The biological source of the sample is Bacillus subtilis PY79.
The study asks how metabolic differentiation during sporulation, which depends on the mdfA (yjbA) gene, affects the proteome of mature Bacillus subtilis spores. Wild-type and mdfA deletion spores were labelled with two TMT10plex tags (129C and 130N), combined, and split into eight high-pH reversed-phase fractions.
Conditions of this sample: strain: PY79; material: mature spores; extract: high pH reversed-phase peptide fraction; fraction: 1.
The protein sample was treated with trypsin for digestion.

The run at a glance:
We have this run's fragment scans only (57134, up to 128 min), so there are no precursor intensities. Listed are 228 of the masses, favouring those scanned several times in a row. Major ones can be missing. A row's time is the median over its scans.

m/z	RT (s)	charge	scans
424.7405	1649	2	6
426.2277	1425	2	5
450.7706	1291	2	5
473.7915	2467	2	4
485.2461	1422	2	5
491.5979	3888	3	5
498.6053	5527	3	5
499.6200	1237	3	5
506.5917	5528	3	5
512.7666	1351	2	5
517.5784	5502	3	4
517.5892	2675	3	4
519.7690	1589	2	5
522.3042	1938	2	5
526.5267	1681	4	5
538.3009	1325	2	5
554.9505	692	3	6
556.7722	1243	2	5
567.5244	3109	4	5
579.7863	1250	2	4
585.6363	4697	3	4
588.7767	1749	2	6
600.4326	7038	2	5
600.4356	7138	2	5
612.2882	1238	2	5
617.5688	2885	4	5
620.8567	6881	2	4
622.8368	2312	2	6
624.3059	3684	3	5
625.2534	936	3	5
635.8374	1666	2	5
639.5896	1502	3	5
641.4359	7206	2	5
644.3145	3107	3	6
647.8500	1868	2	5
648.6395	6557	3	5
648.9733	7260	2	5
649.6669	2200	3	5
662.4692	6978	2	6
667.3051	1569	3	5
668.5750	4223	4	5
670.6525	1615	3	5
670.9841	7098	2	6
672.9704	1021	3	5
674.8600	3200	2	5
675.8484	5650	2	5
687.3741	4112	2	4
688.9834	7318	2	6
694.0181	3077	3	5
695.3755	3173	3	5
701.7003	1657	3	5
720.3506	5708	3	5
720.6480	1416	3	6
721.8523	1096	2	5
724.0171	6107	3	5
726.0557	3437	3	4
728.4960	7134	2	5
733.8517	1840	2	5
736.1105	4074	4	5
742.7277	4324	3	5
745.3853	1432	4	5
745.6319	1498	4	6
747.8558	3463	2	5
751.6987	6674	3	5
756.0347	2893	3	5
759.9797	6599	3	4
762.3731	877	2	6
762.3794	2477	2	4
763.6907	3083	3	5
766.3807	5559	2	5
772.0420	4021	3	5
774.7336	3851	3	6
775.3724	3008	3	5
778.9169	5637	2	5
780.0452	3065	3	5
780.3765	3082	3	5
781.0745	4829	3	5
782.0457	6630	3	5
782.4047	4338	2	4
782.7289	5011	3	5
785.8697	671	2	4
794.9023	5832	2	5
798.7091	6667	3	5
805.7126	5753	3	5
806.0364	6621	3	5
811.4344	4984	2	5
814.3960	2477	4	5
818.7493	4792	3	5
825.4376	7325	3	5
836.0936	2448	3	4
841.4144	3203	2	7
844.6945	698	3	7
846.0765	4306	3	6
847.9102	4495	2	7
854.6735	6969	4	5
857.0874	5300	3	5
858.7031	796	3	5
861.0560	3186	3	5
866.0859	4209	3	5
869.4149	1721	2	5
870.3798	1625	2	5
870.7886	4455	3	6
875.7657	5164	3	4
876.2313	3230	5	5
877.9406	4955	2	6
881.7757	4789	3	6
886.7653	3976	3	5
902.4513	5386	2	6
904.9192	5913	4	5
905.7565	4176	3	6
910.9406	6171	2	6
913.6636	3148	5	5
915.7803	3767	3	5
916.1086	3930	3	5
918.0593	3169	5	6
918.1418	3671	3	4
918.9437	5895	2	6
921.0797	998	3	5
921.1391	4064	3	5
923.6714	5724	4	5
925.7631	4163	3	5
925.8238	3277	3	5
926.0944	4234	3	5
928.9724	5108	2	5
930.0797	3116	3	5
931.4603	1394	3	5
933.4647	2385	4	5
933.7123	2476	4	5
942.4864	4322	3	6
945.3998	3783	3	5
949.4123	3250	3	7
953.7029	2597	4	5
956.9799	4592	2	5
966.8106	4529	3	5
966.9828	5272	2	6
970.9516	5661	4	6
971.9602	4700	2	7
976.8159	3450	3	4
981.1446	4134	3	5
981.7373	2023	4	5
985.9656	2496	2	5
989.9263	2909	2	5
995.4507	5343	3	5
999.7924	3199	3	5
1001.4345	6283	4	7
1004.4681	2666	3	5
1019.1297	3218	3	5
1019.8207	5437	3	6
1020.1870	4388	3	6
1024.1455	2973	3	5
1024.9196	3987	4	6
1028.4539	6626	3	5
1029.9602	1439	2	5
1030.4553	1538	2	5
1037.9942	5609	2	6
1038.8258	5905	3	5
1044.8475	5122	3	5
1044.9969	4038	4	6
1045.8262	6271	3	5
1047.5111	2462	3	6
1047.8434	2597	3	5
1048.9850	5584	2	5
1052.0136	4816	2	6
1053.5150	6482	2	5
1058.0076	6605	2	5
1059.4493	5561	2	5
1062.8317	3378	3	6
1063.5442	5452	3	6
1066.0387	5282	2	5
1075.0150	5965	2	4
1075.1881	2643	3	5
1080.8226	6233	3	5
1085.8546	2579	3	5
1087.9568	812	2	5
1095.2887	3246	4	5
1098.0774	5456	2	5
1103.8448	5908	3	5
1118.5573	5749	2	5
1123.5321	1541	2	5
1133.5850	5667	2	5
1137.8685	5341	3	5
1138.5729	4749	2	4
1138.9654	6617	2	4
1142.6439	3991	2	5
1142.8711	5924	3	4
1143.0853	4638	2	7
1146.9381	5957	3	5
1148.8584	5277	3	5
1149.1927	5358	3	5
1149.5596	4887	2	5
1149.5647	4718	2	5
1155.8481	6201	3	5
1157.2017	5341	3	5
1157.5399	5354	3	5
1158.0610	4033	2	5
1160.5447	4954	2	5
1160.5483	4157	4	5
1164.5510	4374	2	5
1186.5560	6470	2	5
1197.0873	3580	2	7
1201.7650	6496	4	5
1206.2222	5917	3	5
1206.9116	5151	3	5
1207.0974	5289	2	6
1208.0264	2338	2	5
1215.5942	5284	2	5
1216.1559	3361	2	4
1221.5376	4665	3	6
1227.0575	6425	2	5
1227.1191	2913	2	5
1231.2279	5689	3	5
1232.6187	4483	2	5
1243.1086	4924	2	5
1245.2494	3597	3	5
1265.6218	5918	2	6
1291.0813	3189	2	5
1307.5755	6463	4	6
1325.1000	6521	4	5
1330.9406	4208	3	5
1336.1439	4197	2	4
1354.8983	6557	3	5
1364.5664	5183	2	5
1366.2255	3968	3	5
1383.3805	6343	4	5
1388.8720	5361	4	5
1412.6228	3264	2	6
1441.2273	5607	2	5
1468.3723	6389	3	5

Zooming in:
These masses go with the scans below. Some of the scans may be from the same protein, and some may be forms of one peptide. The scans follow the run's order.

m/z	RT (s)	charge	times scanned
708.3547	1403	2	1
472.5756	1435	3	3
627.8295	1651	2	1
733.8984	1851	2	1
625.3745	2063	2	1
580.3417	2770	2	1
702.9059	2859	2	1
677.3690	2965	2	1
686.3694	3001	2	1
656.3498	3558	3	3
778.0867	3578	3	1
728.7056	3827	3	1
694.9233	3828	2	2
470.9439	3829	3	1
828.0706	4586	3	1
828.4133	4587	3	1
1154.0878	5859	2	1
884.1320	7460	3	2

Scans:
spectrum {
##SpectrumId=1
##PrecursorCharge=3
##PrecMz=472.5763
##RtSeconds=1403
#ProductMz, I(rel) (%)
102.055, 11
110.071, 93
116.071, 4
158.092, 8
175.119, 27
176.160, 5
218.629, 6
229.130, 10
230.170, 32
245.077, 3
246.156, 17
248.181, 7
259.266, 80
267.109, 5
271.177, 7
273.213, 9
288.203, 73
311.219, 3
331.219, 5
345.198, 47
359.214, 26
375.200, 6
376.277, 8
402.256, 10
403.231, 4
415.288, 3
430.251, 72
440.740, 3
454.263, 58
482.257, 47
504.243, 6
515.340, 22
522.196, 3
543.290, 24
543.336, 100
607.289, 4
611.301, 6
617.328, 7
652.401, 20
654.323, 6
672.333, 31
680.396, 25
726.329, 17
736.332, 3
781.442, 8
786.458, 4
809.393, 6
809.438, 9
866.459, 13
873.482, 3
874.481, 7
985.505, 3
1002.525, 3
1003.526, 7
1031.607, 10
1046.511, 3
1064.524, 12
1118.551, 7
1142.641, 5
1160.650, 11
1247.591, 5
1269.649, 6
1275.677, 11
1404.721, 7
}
Interpretation: (+229.16)-EALHEGM(+15.99)DLR, secure
Fragment assignments: 102.055 = imm. E; 110.071 = imm. H; 158.092 = y1-NH3; 175.119 = y1; 230.170 = intact tag; 267.109 = internal HE; 271.177 = y2-NH3; 288.203 = y2; 331.219 = a1; 359.214 = b1; 402.256 = a2; 403.231 = y3; 430.251 = b2; 515.340 = a3; 543.290 = y5-CH4SO; 543.336 = b3; 607.289 = y5; 652.401 = a4; 672.333 = y6-CH4SO; 680.396 = b4; 736.332 = y6; 781.442 = a5; 809.393 = y7-CH4SO; 809.438 = b5; 866.459 = b6; 1064.524 = b8-CH4SO

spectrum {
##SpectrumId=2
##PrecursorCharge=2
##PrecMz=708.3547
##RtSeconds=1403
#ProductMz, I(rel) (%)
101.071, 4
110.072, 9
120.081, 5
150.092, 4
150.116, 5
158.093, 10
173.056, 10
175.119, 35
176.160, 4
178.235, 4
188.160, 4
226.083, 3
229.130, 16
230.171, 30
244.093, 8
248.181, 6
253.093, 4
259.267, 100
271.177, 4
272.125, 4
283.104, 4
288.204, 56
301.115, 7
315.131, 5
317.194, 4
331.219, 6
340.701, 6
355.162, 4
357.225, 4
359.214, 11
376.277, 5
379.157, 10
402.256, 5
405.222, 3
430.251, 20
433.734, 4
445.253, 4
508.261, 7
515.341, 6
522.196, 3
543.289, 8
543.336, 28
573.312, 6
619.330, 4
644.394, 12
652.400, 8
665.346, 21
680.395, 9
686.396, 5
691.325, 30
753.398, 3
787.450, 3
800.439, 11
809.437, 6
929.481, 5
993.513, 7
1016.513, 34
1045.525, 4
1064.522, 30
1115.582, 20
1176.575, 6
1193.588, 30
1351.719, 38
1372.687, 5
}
Same neutral mass as scan 1, in a different charge state and at about the same time. Recurring here: that scan's b1, b2, b3, b4, b5, y1 and y2.
Interpretation: (+229.16)-EALHEGM(+15.99)DLR, probable
Fragment assignments: 110.072 = imm. H; 158.093 = y1-NH3; 175.119 = y1; 230.171 = intact tag; 271.177 = y2-NH3; 288.204 = y2; 331.219 = a1; 359.214 = b1; 402.256 = a2; 405.222 = b5++; 430.251 = b2; 433.734 = b6++; 515.341 = a3; 543.289 = y5-CH4SO; 543.336 = b3; 652.400 = a4; 680.395 = b4; 809.437 = b5; 993.513 = y9-CH4SO; 1064.522 = b8-CH4SO

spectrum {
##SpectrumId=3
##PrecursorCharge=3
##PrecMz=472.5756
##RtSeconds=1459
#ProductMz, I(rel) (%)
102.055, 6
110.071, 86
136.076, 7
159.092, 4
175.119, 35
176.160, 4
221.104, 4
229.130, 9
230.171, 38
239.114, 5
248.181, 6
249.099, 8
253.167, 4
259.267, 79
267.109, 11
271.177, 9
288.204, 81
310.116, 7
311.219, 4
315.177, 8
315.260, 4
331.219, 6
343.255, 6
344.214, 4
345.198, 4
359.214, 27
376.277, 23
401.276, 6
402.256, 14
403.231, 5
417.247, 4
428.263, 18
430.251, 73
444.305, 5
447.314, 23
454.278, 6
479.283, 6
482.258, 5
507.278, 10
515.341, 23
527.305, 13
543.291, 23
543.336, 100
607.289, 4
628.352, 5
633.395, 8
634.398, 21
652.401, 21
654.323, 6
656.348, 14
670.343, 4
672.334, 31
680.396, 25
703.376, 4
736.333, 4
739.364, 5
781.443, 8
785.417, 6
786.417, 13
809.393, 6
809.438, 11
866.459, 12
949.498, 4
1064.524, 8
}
The same precursor as scan 1. Recurring here: that scan's b4, b5, b6, y1, y2, y3, y5 and y6.
Interpretation: (+229.16)-EALHEGM(+15.99)DLR, secure
Fragment assignments: 102.055 = imm. E; 110.071 = imm. H; 175.119 = y1; 230.171 = intact tag; 239.114 = internal HE-CO; 249.099 = internal HE-H2O; 267.109 = internal HE; 271.177 = y2-NH3; 288.204 = y2; 331.219 = a1; 359.214 = b1; 402.256 = a2; 403.231 = y3; 430.251 = b2; 515.341 = a3; 543.291 = y5-CH4SO; 543.336 = b3; 607.289 = y5; 652.401 = a4; 672.334 = y6-CH4SO; 680.396 = b4; 736.333 = y6; 781.443 = a5; 809.393 = y7-CH4SO; 809.438 = b5; 866.459 = b6; 949.498 = b7-CH4SO; 1064.524 = b8-CH4SO

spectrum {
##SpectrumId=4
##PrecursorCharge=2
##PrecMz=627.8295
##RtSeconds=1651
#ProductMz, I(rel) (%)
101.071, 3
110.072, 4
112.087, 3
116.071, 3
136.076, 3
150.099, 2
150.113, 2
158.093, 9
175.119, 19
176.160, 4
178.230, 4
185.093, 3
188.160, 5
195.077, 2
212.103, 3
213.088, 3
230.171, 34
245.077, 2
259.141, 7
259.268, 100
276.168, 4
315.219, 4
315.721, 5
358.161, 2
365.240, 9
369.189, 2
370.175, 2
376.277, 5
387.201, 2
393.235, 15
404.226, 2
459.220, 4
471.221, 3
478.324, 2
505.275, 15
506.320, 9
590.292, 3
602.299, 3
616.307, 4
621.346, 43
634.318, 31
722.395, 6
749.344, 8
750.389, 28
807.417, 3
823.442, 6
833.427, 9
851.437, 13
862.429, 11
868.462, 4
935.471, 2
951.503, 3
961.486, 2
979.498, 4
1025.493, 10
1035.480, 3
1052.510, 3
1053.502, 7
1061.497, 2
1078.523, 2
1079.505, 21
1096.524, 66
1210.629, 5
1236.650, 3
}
Interpretation: (+229.16)-YLDETQTR, secure
Fragment assignments: 101.071 = imm. Q; 112.087 = imm. R-NH3; 136.076 = imm. Y; 158.093 = y1-NH3; 175.119 = y1; 230.171 = intact tag; 245.077 = internal DE; 259.141 = y2-NH3; 276.168 = y2; 358.161 = internal LDE; 365.240 = a1; 387.201 = y3-NH3; 393.235 = b1; 404.226 = y3; 478.324 = a2; 505.275 = y4; 506.320 = b2; 616.307 = y5-H2O; 621.346 = b3; 634.318 = y5; 722.395 = a4; 749.344 = y6; 750.389 = b4; 823.442 = a5; 833.427 = b5-H2O; 851.437 = b5; 862.429 = y7; 951.503 = a6; 961.486 = b6-H2O; 979.498 = b6

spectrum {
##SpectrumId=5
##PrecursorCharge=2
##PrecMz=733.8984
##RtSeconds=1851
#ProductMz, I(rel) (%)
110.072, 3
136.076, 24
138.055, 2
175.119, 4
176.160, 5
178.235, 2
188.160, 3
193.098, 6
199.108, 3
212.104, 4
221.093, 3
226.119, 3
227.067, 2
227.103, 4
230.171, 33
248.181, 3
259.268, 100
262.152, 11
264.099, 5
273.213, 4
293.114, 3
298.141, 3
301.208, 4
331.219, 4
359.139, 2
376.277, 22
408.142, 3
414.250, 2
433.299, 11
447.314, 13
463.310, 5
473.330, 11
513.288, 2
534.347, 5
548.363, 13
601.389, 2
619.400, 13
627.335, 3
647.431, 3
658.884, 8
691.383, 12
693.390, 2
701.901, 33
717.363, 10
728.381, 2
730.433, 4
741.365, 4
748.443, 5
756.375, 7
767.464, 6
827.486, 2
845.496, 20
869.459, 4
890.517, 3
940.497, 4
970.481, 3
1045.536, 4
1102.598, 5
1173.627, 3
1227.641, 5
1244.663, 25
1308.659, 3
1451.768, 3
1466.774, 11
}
Interpretation: (+229.16)-AM(+15.99)ENELASK(+229.16), probable
Fragment assignments: 230.171 = intact tag; 273.213 = a1; 301.208 = b1; 376.277 = y1; 463.310 = y2; 513.288 = b3-CH4SO; 534.347 = y3; 627.335 = b4-CH4SO; 647.431 = y4; 701.901 = precursor-CH4SO++; 756.375 = b5-CH4SO; 869.459 = b6-CH4SO; 890.517 = y6; 940.497 = b7-CH4SO; 1102.598 = y8-CH4SO

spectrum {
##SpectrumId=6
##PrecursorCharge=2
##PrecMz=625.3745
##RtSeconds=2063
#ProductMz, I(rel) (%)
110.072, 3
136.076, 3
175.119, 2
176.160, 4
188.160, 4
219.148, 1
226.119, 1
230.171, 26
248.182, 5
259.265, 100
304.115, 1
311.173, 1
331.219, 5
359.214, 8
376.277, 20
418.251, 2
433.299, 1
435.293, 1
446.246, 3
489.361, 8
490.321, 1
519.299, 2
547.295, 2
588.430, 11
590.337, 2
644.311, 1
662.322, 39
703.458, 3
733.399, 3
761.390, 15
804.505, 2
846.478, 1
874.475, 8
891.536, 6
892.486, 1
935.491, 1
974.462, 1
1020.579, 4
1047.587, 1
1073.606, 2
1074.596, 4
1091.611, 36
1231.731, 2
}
Interpretation: (+229.16)-ESTDVIK(+229.16), secure
Fragment assignments: 230.171 = intact tag; 304.115 = internal STD; 331.219 = a1; 359.214 = b1; 376.277 = y1; 418.251 = a2; 446.246 = b2; 489.361 = y2; 519.299 = a3; 547.295 = b3; 588.430 = y3; 644.311 = b4-H2O; 662.322 = b4; 703.458 = y4; 733.399 = a5; 761.390 = b5; 804.505 = y5; 846.478 = a6; 874.475 = b6; 891.536 = y6

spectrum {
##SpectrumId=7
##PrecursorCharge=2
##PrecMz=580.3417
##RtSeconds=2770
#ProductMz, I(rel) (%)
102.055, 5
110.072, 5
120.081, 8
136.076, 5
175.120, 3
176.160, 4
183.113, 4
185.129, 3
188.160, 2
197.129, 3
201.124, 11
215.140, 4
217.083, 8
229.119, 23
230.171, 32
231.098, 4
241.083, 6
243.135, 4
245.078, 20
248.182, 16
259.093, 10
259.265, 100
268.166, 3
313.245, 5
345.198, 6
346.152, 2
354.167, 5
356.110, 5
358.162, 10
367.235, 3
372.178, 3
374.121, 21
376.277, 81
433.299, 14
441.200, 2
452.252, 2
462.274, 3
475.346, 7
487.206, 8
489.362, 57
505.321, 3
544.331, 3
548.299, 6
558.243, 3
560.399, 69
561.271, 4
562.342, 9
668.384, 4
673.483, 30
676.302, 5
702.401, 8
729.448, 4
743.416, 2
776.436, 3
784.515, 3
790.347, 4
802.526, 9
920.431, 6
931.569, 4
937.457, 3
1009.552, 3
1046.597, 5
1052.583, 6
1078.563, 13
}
Interpretation: IDEELALK(+229.16), secure
Fragment assignments: 102.055 = imm. E; 185.129 = internal LA; 201.124 = a2; 215.140 = internal EL-CO; 217.083 = internal DE-CO; 229.119 = b2; 230.171 = intact tag; 231.098 = internal EE-CO; 241.083 = internal EE-H2O; 243.135 = internal EL; 245.078 = internal DE; 259.093 = internal EE; 354.167 = internal EEL-H2O; 356.110 = internal DEE-H2O; 358.162 = b3; 372.178 = internal EEL; 374.121 = internal DEE; 376.277 = y1; 487.206 = b4; 489.362 = y2; 560.399 = y3; 673.483 = y4; 784.515 = y5-H2O; 802.526 = y5; 931.569 = y6; 1046.597 = y7

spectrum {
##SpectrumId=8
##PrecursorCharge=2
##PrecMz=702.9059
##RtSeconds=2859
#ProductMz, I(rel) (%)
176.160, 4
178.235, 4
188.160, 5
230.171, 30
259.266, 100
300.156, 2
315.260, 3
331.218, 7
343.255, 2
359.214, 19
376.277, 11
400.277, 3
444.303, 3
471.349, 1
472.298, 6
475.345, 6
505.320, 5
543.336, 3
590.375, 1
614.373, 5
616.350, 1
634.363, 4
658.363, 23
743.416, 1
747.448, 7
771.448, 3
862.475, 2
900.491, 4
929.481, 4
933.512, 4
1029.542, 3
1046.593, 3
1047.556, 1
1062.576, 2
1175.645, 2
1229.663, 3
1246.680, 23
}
Interpretation: (+229.16)-EIADIEEK(+229.16), probable
Fragment assignments: 230.171 = intact tag; 300.156 = internal IAD; 331.218 = a1; 359.214 = b1; 376.277 = y1; 444.303 = a2; 472.298 = b2; 505.320 = y2; 543.336 = b3; 616.350 = y3-H2O; 634.363 = y3; 658.363 = b4; 747.448 = y4; 771.448 = b5; 862.475 = y5; 900.491 = b6; 933.512 = y6; 1029.542 = b7; 1046.593 = y7
Further peaks fit a co-eluting peptide: (+229.16)-LGVDEADVK(+229.16) (2+, m/z 702.41): 400.277 = b2; 475.345 = y2; 590.375 = y3; 614.373 = b4; 743.416 = b5; 929.481 = b7

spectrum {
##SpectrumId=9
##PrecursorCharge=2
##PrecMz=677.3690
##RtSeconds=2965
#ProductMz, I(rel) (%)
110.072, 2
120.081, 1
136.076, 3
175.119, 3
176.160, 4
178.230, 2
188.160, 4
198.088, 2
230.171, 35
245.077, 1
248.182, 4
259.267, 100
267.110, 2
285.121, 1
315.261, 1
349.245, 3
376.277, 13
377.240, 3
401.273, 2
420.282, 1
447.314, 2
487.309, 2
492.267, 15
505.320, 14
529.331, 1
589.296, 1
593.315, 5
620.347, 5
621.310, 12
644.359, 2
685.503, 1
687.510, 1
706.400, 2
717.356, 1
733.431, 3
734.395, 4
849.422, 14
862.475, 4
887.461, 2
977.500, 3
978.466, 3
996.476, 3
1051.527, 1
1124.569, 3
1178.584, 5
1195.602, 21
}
Interpretation: (+229.16)-FDEIDEK(+229.16), secure
Fragment assignments: 120.081 = imm. F; 230.171 = intact tag; 349.245 = a1; 376.277 = y1; 377.240 = b1; 487.309 = y2-H2O; 492.267 = b2; 505.320 = y2; 593.315 = a3; 620.347 = y3; 621.310 = b3; 706.400 = a4; 733.431 = y4; 734.395 = b4; 849.422 = b5; 862.475 = y5; 977.500 = y6; 978.466 = b6

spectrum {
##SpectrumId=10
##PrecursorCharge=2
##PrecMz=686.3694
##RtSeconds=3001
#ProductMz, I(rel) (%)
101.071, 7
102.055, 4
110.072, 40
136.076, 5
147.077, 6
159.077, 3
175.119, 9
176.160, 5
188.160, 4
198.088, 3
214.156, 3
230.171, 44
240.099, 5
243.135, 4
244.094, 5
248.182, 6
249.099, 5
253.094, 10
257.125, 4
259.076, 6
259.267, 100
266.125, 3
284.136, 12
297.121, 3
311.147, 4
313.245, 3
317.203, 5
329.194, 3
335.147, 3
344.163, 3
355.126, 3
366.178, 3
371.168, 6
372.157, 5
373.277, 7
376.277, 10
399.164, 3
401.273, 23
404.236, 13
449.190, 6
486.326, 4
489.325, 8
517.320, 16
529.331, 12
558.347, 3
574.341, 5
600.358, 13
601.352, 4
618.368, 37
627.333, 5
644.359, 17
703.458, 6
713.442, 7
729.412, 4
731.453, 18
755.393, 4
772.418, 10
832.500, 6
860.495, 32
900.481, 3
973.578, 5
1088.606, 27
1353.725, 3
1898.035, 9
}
Interpretation: (+229.16)-SSITIELN(+0.98)HQ, secure
Fragment assignments: 101.071 = imm. Q; 102.055 = imm. E; 110.072 = imm. H; 147.077 = y1; 230.171 = intact tag; 266.125 = y2-H2O; 284.136 = y2; 317.203 = b1; 366.178 = internal LN(+0.98)H; 399.164 = y3; 404.236 = b2; 489.325 = a3; 517.320 = b3; 600.358 = b4-H2O; 618.368 = b4; 703.458 = a5; 713.442 = b5-H2O; 731.453 = b5; 832.500 = a6; 860.495 = b6; 973.578 = b7; 1088.606 = b8

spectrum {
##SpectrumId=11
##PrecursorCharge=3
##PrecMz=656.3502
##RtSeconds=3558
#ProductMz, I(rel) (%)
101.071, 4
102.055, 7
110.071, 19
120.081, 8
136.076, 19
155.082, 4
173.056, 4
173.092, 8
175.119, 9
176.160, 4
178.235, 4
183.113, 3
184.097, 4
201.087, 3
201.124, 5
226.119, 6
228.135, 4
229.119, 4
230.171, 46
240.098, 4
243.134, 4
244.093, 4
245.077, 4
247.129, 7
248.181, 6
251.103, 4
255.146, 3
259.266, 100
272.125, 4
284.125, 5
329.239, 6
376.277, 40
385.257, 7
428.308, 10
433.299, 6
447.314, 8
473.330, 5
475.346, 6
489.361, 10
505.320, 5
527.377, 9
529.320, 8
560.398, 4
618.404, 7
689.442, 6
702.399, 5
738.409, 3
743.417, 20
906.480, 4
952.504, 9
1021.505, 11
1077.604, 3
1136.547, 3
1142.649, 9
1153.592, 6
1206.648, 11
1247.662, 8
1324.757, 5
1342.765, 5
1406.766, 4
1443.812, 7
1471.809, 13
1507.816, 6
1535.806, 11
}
Interpretation: (+229.16)-IGEVDYDEQAELK(+229.16), secure
Fragment assignments: 101.071 = imm. Q; 102.055 = imm. E; 136.076 = imm. Y; 230.171 = intact tag; 376.277 = y1; 489.361 = y2; 529.320 = b3; 618.404 = y3; 689.442 = y4; 743.417 = b5; 906.480 = b6; 1021.505 = b7

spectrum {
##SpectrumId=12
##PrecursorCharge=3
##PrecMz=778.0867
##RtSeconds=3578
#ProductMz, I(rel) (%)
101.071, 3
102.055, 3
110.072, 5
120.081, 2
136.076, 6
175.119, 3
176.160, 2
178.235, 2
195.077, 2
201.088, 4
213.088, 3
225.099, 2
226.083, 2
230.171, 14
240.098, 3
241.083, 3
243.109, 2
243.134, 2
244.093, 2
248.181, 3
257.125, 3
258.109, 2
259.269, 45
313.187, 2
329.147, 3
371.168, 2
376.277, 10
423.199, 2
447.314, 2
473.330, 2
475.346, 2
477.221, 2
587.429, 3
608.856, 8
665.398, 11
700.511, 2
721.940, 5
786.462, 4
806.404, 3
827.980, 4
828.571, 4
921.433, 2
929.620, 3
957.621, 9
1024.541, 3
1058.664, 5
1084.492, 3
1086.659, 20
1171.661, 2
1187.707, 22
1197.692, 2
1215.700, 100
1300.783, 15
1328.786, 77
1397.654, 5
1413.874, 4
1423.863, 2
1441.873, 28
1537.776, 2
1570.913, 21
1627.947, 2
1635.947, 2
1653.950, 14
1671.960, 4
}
Interpretation: (+229.16)-K(+229.16)LQEEELLETANQQEA at M+1, secure
Fragment assignments: 101.071 = imm. Q; 102.055 = imm. E; 201.088 = y2-H2O; 230.171 = intact tag; 240.098 = internal QE-H2O; 243.109 = internal NQ; 243.134 = internal EL; 257.125 = internal QQ; 258.109 = internal QE; 329.147 = y3-H2O; 371.168 = internal NQQ; 587.429 = b1; 700.511 = b2; 828.571 = b3; 929.620 = a4; 957.621 = b4; 1058.664 = a5; 1086.659 = b5; 1187.707 = a6; 1197.692 = b6-H2O; 1215.700 = b6; 1300.783 = a7; 1328.786 = b7; 1413.874 = a8; 1423.863 = b8-H2O; 1441.873 = b8; 1570.913 = b9; 1653.950 = b10-H2O; 1671.960 = b10

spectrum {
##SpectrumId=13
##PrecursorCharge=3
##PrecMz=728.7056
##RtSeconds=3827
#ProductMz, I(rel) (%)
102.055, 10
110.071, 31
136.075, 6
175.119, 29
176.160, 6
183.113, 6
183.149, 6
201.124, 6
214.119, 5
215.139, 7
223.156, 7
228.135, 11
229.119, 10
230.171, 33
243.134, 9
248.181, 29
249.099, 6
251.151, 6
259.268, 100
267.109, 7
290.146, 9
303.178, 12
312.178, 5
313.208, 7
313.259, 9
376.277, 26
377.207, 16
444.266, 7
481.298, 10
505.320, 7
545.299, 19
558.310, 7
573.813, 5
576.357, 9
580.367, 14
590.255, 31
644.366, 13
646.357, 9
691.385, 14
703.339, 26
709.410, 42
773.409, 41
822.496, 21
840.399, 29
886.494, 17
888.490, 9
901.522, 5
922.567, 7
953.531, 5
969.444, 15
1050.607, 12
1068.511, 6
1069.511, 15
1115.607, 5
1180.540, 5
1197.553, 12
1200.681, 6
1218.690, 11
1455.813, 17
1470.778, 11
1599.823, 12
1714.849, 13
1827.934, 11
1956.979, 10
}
Interpretation: (+229.16)-M(+15.99)PAVELVEVEHLGNEDR at M+2, secure
Fragment assignments: 102.055 = imm. E; 110.071 = imm. H; 175.119 = y1; 230.171 = intact tag; 290.146 = y2; 377.207 = b1; 481.298 = b3-CH4SO; 545.299 = b3; 580.367 = b4-CH4SO; 590.255 = y5; 644.366 = b4; 703.339 = y6; 709.410 = b5-CH4SO; 773.409 = b5; 822.496 = b6-CH4SO; 840.399 = y7; 886.494 = b6; 969.444 = y8; 1050.607 = b8-CH4SO; 1068.511 = y9; 1069.511 = y9 iso1; 1197.553 = y10

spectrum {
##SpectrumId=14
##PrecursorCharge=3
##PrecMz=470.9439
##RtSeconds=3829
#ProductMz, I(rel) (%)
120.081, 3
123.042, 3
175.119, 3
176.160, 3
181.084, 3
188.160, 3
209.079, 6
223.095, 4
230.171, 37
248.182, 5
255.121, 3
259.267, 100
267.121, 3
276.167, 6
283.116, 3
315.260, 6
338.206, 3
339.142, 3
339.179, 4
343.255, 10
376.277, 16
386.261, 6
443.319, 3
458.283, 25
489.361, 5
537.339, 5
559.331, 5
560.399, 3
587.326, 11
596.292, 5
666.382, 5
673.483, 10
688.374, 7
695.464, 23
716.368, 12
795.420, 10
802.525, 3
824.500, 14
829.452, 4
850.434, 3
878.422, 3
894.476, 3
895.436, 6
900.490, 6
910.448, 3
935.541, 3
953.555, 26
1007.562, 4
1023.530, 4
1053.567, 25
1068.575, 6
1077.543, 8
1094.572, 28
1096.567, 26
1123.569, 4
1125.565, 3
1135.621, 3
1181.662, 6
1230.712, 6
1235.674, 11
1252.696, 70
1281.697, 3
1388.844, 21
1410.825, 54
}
Relative to scan 7, the neutral mass is about 251.14 Da heavier. The peaks in common include that scan's y1, y2, y3 and y4.
Interpretation: (+229.16)-IDEELALK(+229.16) and a sodium ion in place of a proton (+21.982 Da), position not fixed by the fragments, probable
Fragment assignments: 230.171 = intact tag; 315.260 = a1; 343.255 = b1; 376.277 = y1; 458.283 = b2; 489.361 = y2; 559.331 = a3; 560.399 = y3; 587.326 = b3; 673.483 = y4; 824.500 = y5; 935.541 = y6-H2O; 953.555 = y6; 1068.575 = y7; 1410.825 = precursor

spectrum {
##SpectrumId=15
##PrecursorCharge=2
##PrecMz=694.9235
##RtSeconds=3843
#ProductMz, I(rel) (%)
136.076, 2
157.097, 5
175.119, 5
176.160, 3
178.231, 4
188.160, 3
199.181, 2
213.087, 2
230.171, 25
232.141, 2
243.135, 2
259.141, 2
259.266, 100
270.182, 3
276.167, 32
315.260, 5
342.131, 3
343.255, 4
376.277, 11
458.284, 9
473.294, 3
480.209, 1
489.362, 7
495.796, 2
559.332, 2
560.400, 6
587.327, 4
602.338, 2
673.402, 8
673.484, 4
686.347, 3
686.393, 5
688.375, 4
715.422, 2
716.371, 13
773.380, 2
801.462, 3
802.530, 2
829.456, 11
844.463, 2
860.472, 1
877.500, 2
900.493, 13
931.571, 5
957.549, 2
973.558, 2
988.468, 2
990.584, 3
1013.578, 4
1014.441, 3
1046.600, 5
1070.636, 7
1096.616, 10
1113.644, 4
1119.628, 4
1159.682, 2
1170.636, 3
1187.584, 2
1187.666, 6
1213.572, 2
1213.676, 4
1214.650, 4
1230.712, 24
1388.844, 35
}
Against scan 7, the neutral mass is about 229.16 Da heavier. The peaks in common include that scan's y1, y2, y3, y4, y5, y6 and y7. Shifted by that mass: that scan's b2 to 458.284, b3 to 587.327, b4 to 716.371.
Interpretation: (+229.16)-IDEELALK(+229.16), secure
Fragment assignments: 230.171 = intact tag; 315.260 = a1; 343.255 = b1; 376.277 = y1; 458.284 = b2; 489.362 = y2; 559.332 = a3; 560.400 = y3; 587.327 = b3; 673.484 = y4; 688.375 = a4; 716.371 = b4; 801.462 = a5; 802.530 = y5; 829.456 = b5; 900.493 = b6; 931.571 = y6; 1013.578 = b7; 1046.600 = y7; 1388.844 = precursor

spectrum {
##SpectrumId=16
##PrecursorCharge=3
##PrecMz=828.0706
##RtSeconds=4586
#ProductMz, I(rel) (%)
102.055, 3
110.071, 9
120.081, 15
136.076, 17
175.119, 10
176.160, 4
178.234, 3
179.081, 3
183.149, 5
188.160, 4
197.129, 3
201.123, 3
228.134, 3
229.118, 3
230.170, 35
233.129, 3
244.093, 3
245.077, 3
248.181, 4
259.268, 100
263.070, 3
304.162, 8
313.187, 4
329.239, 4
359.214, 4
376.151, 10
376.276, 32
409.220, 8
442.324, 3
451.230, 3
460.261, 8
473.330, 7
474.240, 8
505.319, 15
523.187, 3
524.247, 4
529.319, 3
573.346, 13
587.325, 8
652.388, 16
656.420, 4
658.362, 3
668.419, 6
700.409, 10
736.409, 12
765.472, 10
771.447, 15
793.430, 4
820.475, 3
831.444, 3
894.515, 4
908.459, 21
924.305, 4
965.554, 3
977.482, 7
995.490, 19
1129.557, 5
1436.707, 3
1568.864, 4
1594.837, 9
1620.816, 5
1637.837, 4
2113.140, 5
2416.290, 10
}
Interpretation: (+229.16)-ETIYGDSPYDM(+15.99)AELFEK(+229.16), secure
Fragment assignments: 102.055 = imm. E; 120.081 = imm. F; 136.076 = imm. Y; 230.170 = intact tag; 359.214 = b1; 376.151 = internal PYD; 376.276 = y1; 460.261 = b2; 505.319 = y2; 523.187 = internal PYDM(+15.99); 573.346 = b3; 652.388 = y3; 736.409 = b4; 765.472 = y4; 793.430 = b5; 894.515 = y5; 908.459 = b6; 965.554 = y6; 977.482 = b7-H2O; 995.490 = b7

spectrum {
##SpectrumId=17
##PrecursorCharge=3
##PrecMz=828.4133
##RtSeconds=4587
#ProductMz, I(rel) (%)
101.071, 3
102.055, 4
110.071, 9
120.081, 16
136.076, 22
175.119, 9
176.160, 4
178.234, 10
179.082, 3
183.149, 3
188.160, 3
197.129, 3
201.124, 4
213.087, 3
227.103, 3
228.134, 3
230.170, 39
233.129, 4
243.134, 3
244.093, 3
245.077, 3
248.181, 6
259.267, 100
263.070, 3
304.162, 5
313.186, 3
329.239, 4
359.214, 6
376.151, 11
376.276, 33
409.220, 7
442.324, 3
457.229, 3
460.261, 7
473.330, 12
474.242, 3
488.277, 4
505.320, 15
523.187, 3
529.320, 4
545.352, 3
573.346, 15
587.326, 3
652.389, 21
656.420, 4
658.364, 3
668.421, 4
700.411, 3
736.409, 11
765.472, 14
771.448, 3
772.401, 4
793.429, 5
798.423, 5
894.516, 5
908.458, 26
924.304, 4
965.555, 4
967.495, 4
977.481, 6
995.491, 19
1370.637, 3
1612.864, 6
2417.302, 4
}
Interpretation: (+229.16)-ETIYGDSPYDM(+15.99)AELFEK(+229.16) at M+1, secure
Fragment assignments: 102.055 = imm. E; 120.081 = imm. F; 136.076 = imm. Y; 230.170 = intact tag; 243.134 = internal EL; 263.070 = internal DM(+15.99); 359.214 = b1; 376.151 = internal PYD; 376.276 = y1; 460.261 = b2; 505.320 = y2; 523.187 = internal PYDM(+15.99); 545.352 = a3; 573.346 = b3; 652.389 = y3; 736.409 = b4; 765.472 = y4; 793.429 = b5; 894.516 = y5; 908.458 = b6; 965.555 = y6; 967.495 = a7; 977.481 = b7-H2O; 995.491 = b7; 1370.637 = b10

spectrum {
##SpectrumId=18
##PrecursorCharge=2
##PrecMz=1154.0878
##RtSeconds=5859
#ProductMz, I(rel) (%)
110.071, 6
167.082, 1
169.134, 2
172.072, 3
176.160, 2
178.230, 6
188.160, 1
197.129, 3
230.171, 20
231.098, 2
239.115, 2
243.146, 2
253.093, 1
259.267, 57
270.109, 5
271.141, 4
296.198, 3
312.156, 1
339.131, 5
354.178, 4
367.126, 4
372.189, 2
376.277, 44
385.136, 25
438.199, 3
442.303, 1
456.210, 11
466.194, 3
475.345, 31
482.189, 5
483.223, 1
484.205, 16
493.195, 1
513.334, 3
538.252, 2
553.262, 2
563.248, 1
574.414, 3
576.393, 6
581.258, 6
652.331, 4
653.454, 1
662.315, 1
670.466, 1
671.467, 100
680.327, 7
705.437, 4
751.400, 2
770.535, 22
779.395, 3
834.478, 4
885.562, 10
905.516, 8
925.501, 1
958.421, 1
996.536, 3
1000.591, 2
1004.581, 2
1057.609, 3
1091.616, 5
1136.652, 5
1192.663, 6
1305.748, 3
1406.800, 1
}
Interpretation: none found

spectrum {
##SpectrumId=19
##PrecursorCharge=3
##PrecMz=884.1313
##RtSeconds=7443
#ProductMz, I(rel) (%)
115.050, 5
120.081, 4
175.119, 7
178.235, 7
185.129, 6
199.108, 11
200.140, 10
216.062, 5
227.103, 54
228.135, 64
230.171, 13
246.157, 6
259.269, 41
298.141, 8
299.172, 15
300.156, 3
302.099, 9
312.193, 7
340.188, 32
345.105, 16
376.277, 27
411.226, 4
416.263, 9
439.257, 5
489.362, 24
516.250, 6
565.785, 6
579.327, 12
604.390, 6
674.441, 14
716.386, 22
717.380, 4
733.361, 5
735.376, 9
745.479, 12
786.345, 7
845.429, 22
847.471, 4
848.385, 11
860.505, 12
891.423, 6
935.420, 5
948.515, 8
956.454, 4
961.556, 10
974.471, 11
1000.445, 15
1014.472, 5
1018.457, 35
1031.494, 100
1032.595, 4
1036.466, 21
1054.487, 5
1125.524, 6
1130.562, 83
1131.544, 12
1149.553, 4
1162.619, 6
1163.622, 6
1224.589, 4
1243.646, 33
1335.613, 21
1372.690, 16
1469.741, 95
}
Interpretation: unknown

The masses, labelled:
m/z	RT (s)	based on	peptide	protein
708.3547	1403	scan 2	(+229.16)-EALHEGM(+15.99)DLR	galM
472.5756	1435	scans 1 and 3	(+229.16)-EALHEGM(+15.99)DLR	galM
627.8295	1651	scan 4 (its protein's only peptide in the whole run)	(+229.16)-YLDETQTR	yncF (or a close relative) (rests on one peptide)
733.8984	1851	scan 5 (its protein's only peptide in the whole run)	(+229.16)-AM(+15.99)ENELASK(+229.16)	ywnA (rests on one peptide)
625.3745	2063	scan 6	(+229.16)-ESTDVIK(+229.16)	yhaH
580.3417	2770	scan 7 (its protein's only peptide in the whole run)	IDEELALK(+229.16)	rpsP (rests on one peptide)
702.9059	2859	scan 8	(+229.16)-EIADIEEK(+229.16)	yhaH
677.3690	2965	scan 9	(+229.16)-FDEIDEK(+229.16)	ytsP
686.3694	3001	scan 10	(+229.16)-SSITIELN(+0.98)HQ	galM
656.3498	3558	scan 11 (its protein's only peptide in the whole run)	(+229.16)-IGEVDYDEQAELK(+229.16)	addA (rests on one peptide)
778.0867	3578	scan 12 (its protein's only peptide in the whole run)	(+229.16)-K(+229.16)LQEEELLETANQQEA at M+1	yhdP (rests on one peptide)
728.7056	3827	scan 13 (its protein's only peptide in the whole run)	(+229.16)-M(+15.99)PAVELVEVEHLGNEDR at M+2	yncF (rests on one peptide)
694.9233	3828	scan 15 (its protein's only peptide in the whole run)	(+229.16)-IDEELALK(+229.16)	rpsP (rests on one peptide)
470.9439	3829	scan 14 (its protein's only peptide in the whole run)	(+229.16)-IDEELALK(+229.16) and a sodium ion in place of a proton (+21.982 Da), position not fixed by the fragments	rpsP (rests on one peptide)
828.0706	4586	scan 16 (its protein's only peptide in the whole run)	(+229.16)-ETIYGDSPYDM(+15.99)AELFEK(+229.16)	hisA (rests on one peptide)
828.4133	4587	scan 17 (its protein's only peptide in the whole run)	(+229.16)-ETIYGDSPYDM(+15.99)AELFEK(+229.16) at M+1	hisA (rests on one peptide)
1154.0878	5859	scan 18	not assigned	-
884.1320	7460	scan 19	not assigned	-

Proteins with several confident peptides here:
- Scans 1, 2, 3 and 10: 2 peptides of Aldose 1-epimerase (galM, P39840). These scans cover residues 216-225 and 316-325 of its 325 residues.
- Scans 4 and 13: 2 peptides of Deoxyuridine 5'-triphosphate nucleotidohydrolase YncF (yncF, O31801). These scans cover residues 9-16 and 119-135 of its 144 residues. 1 of the peptides could also come from a close relative.
- Scans 6 and 8: 2 peptides of Uncharacterized membrane protein YhaH (yhaH, O07516). These scans cover residues 68-74 and 101-108 of its 118 residues.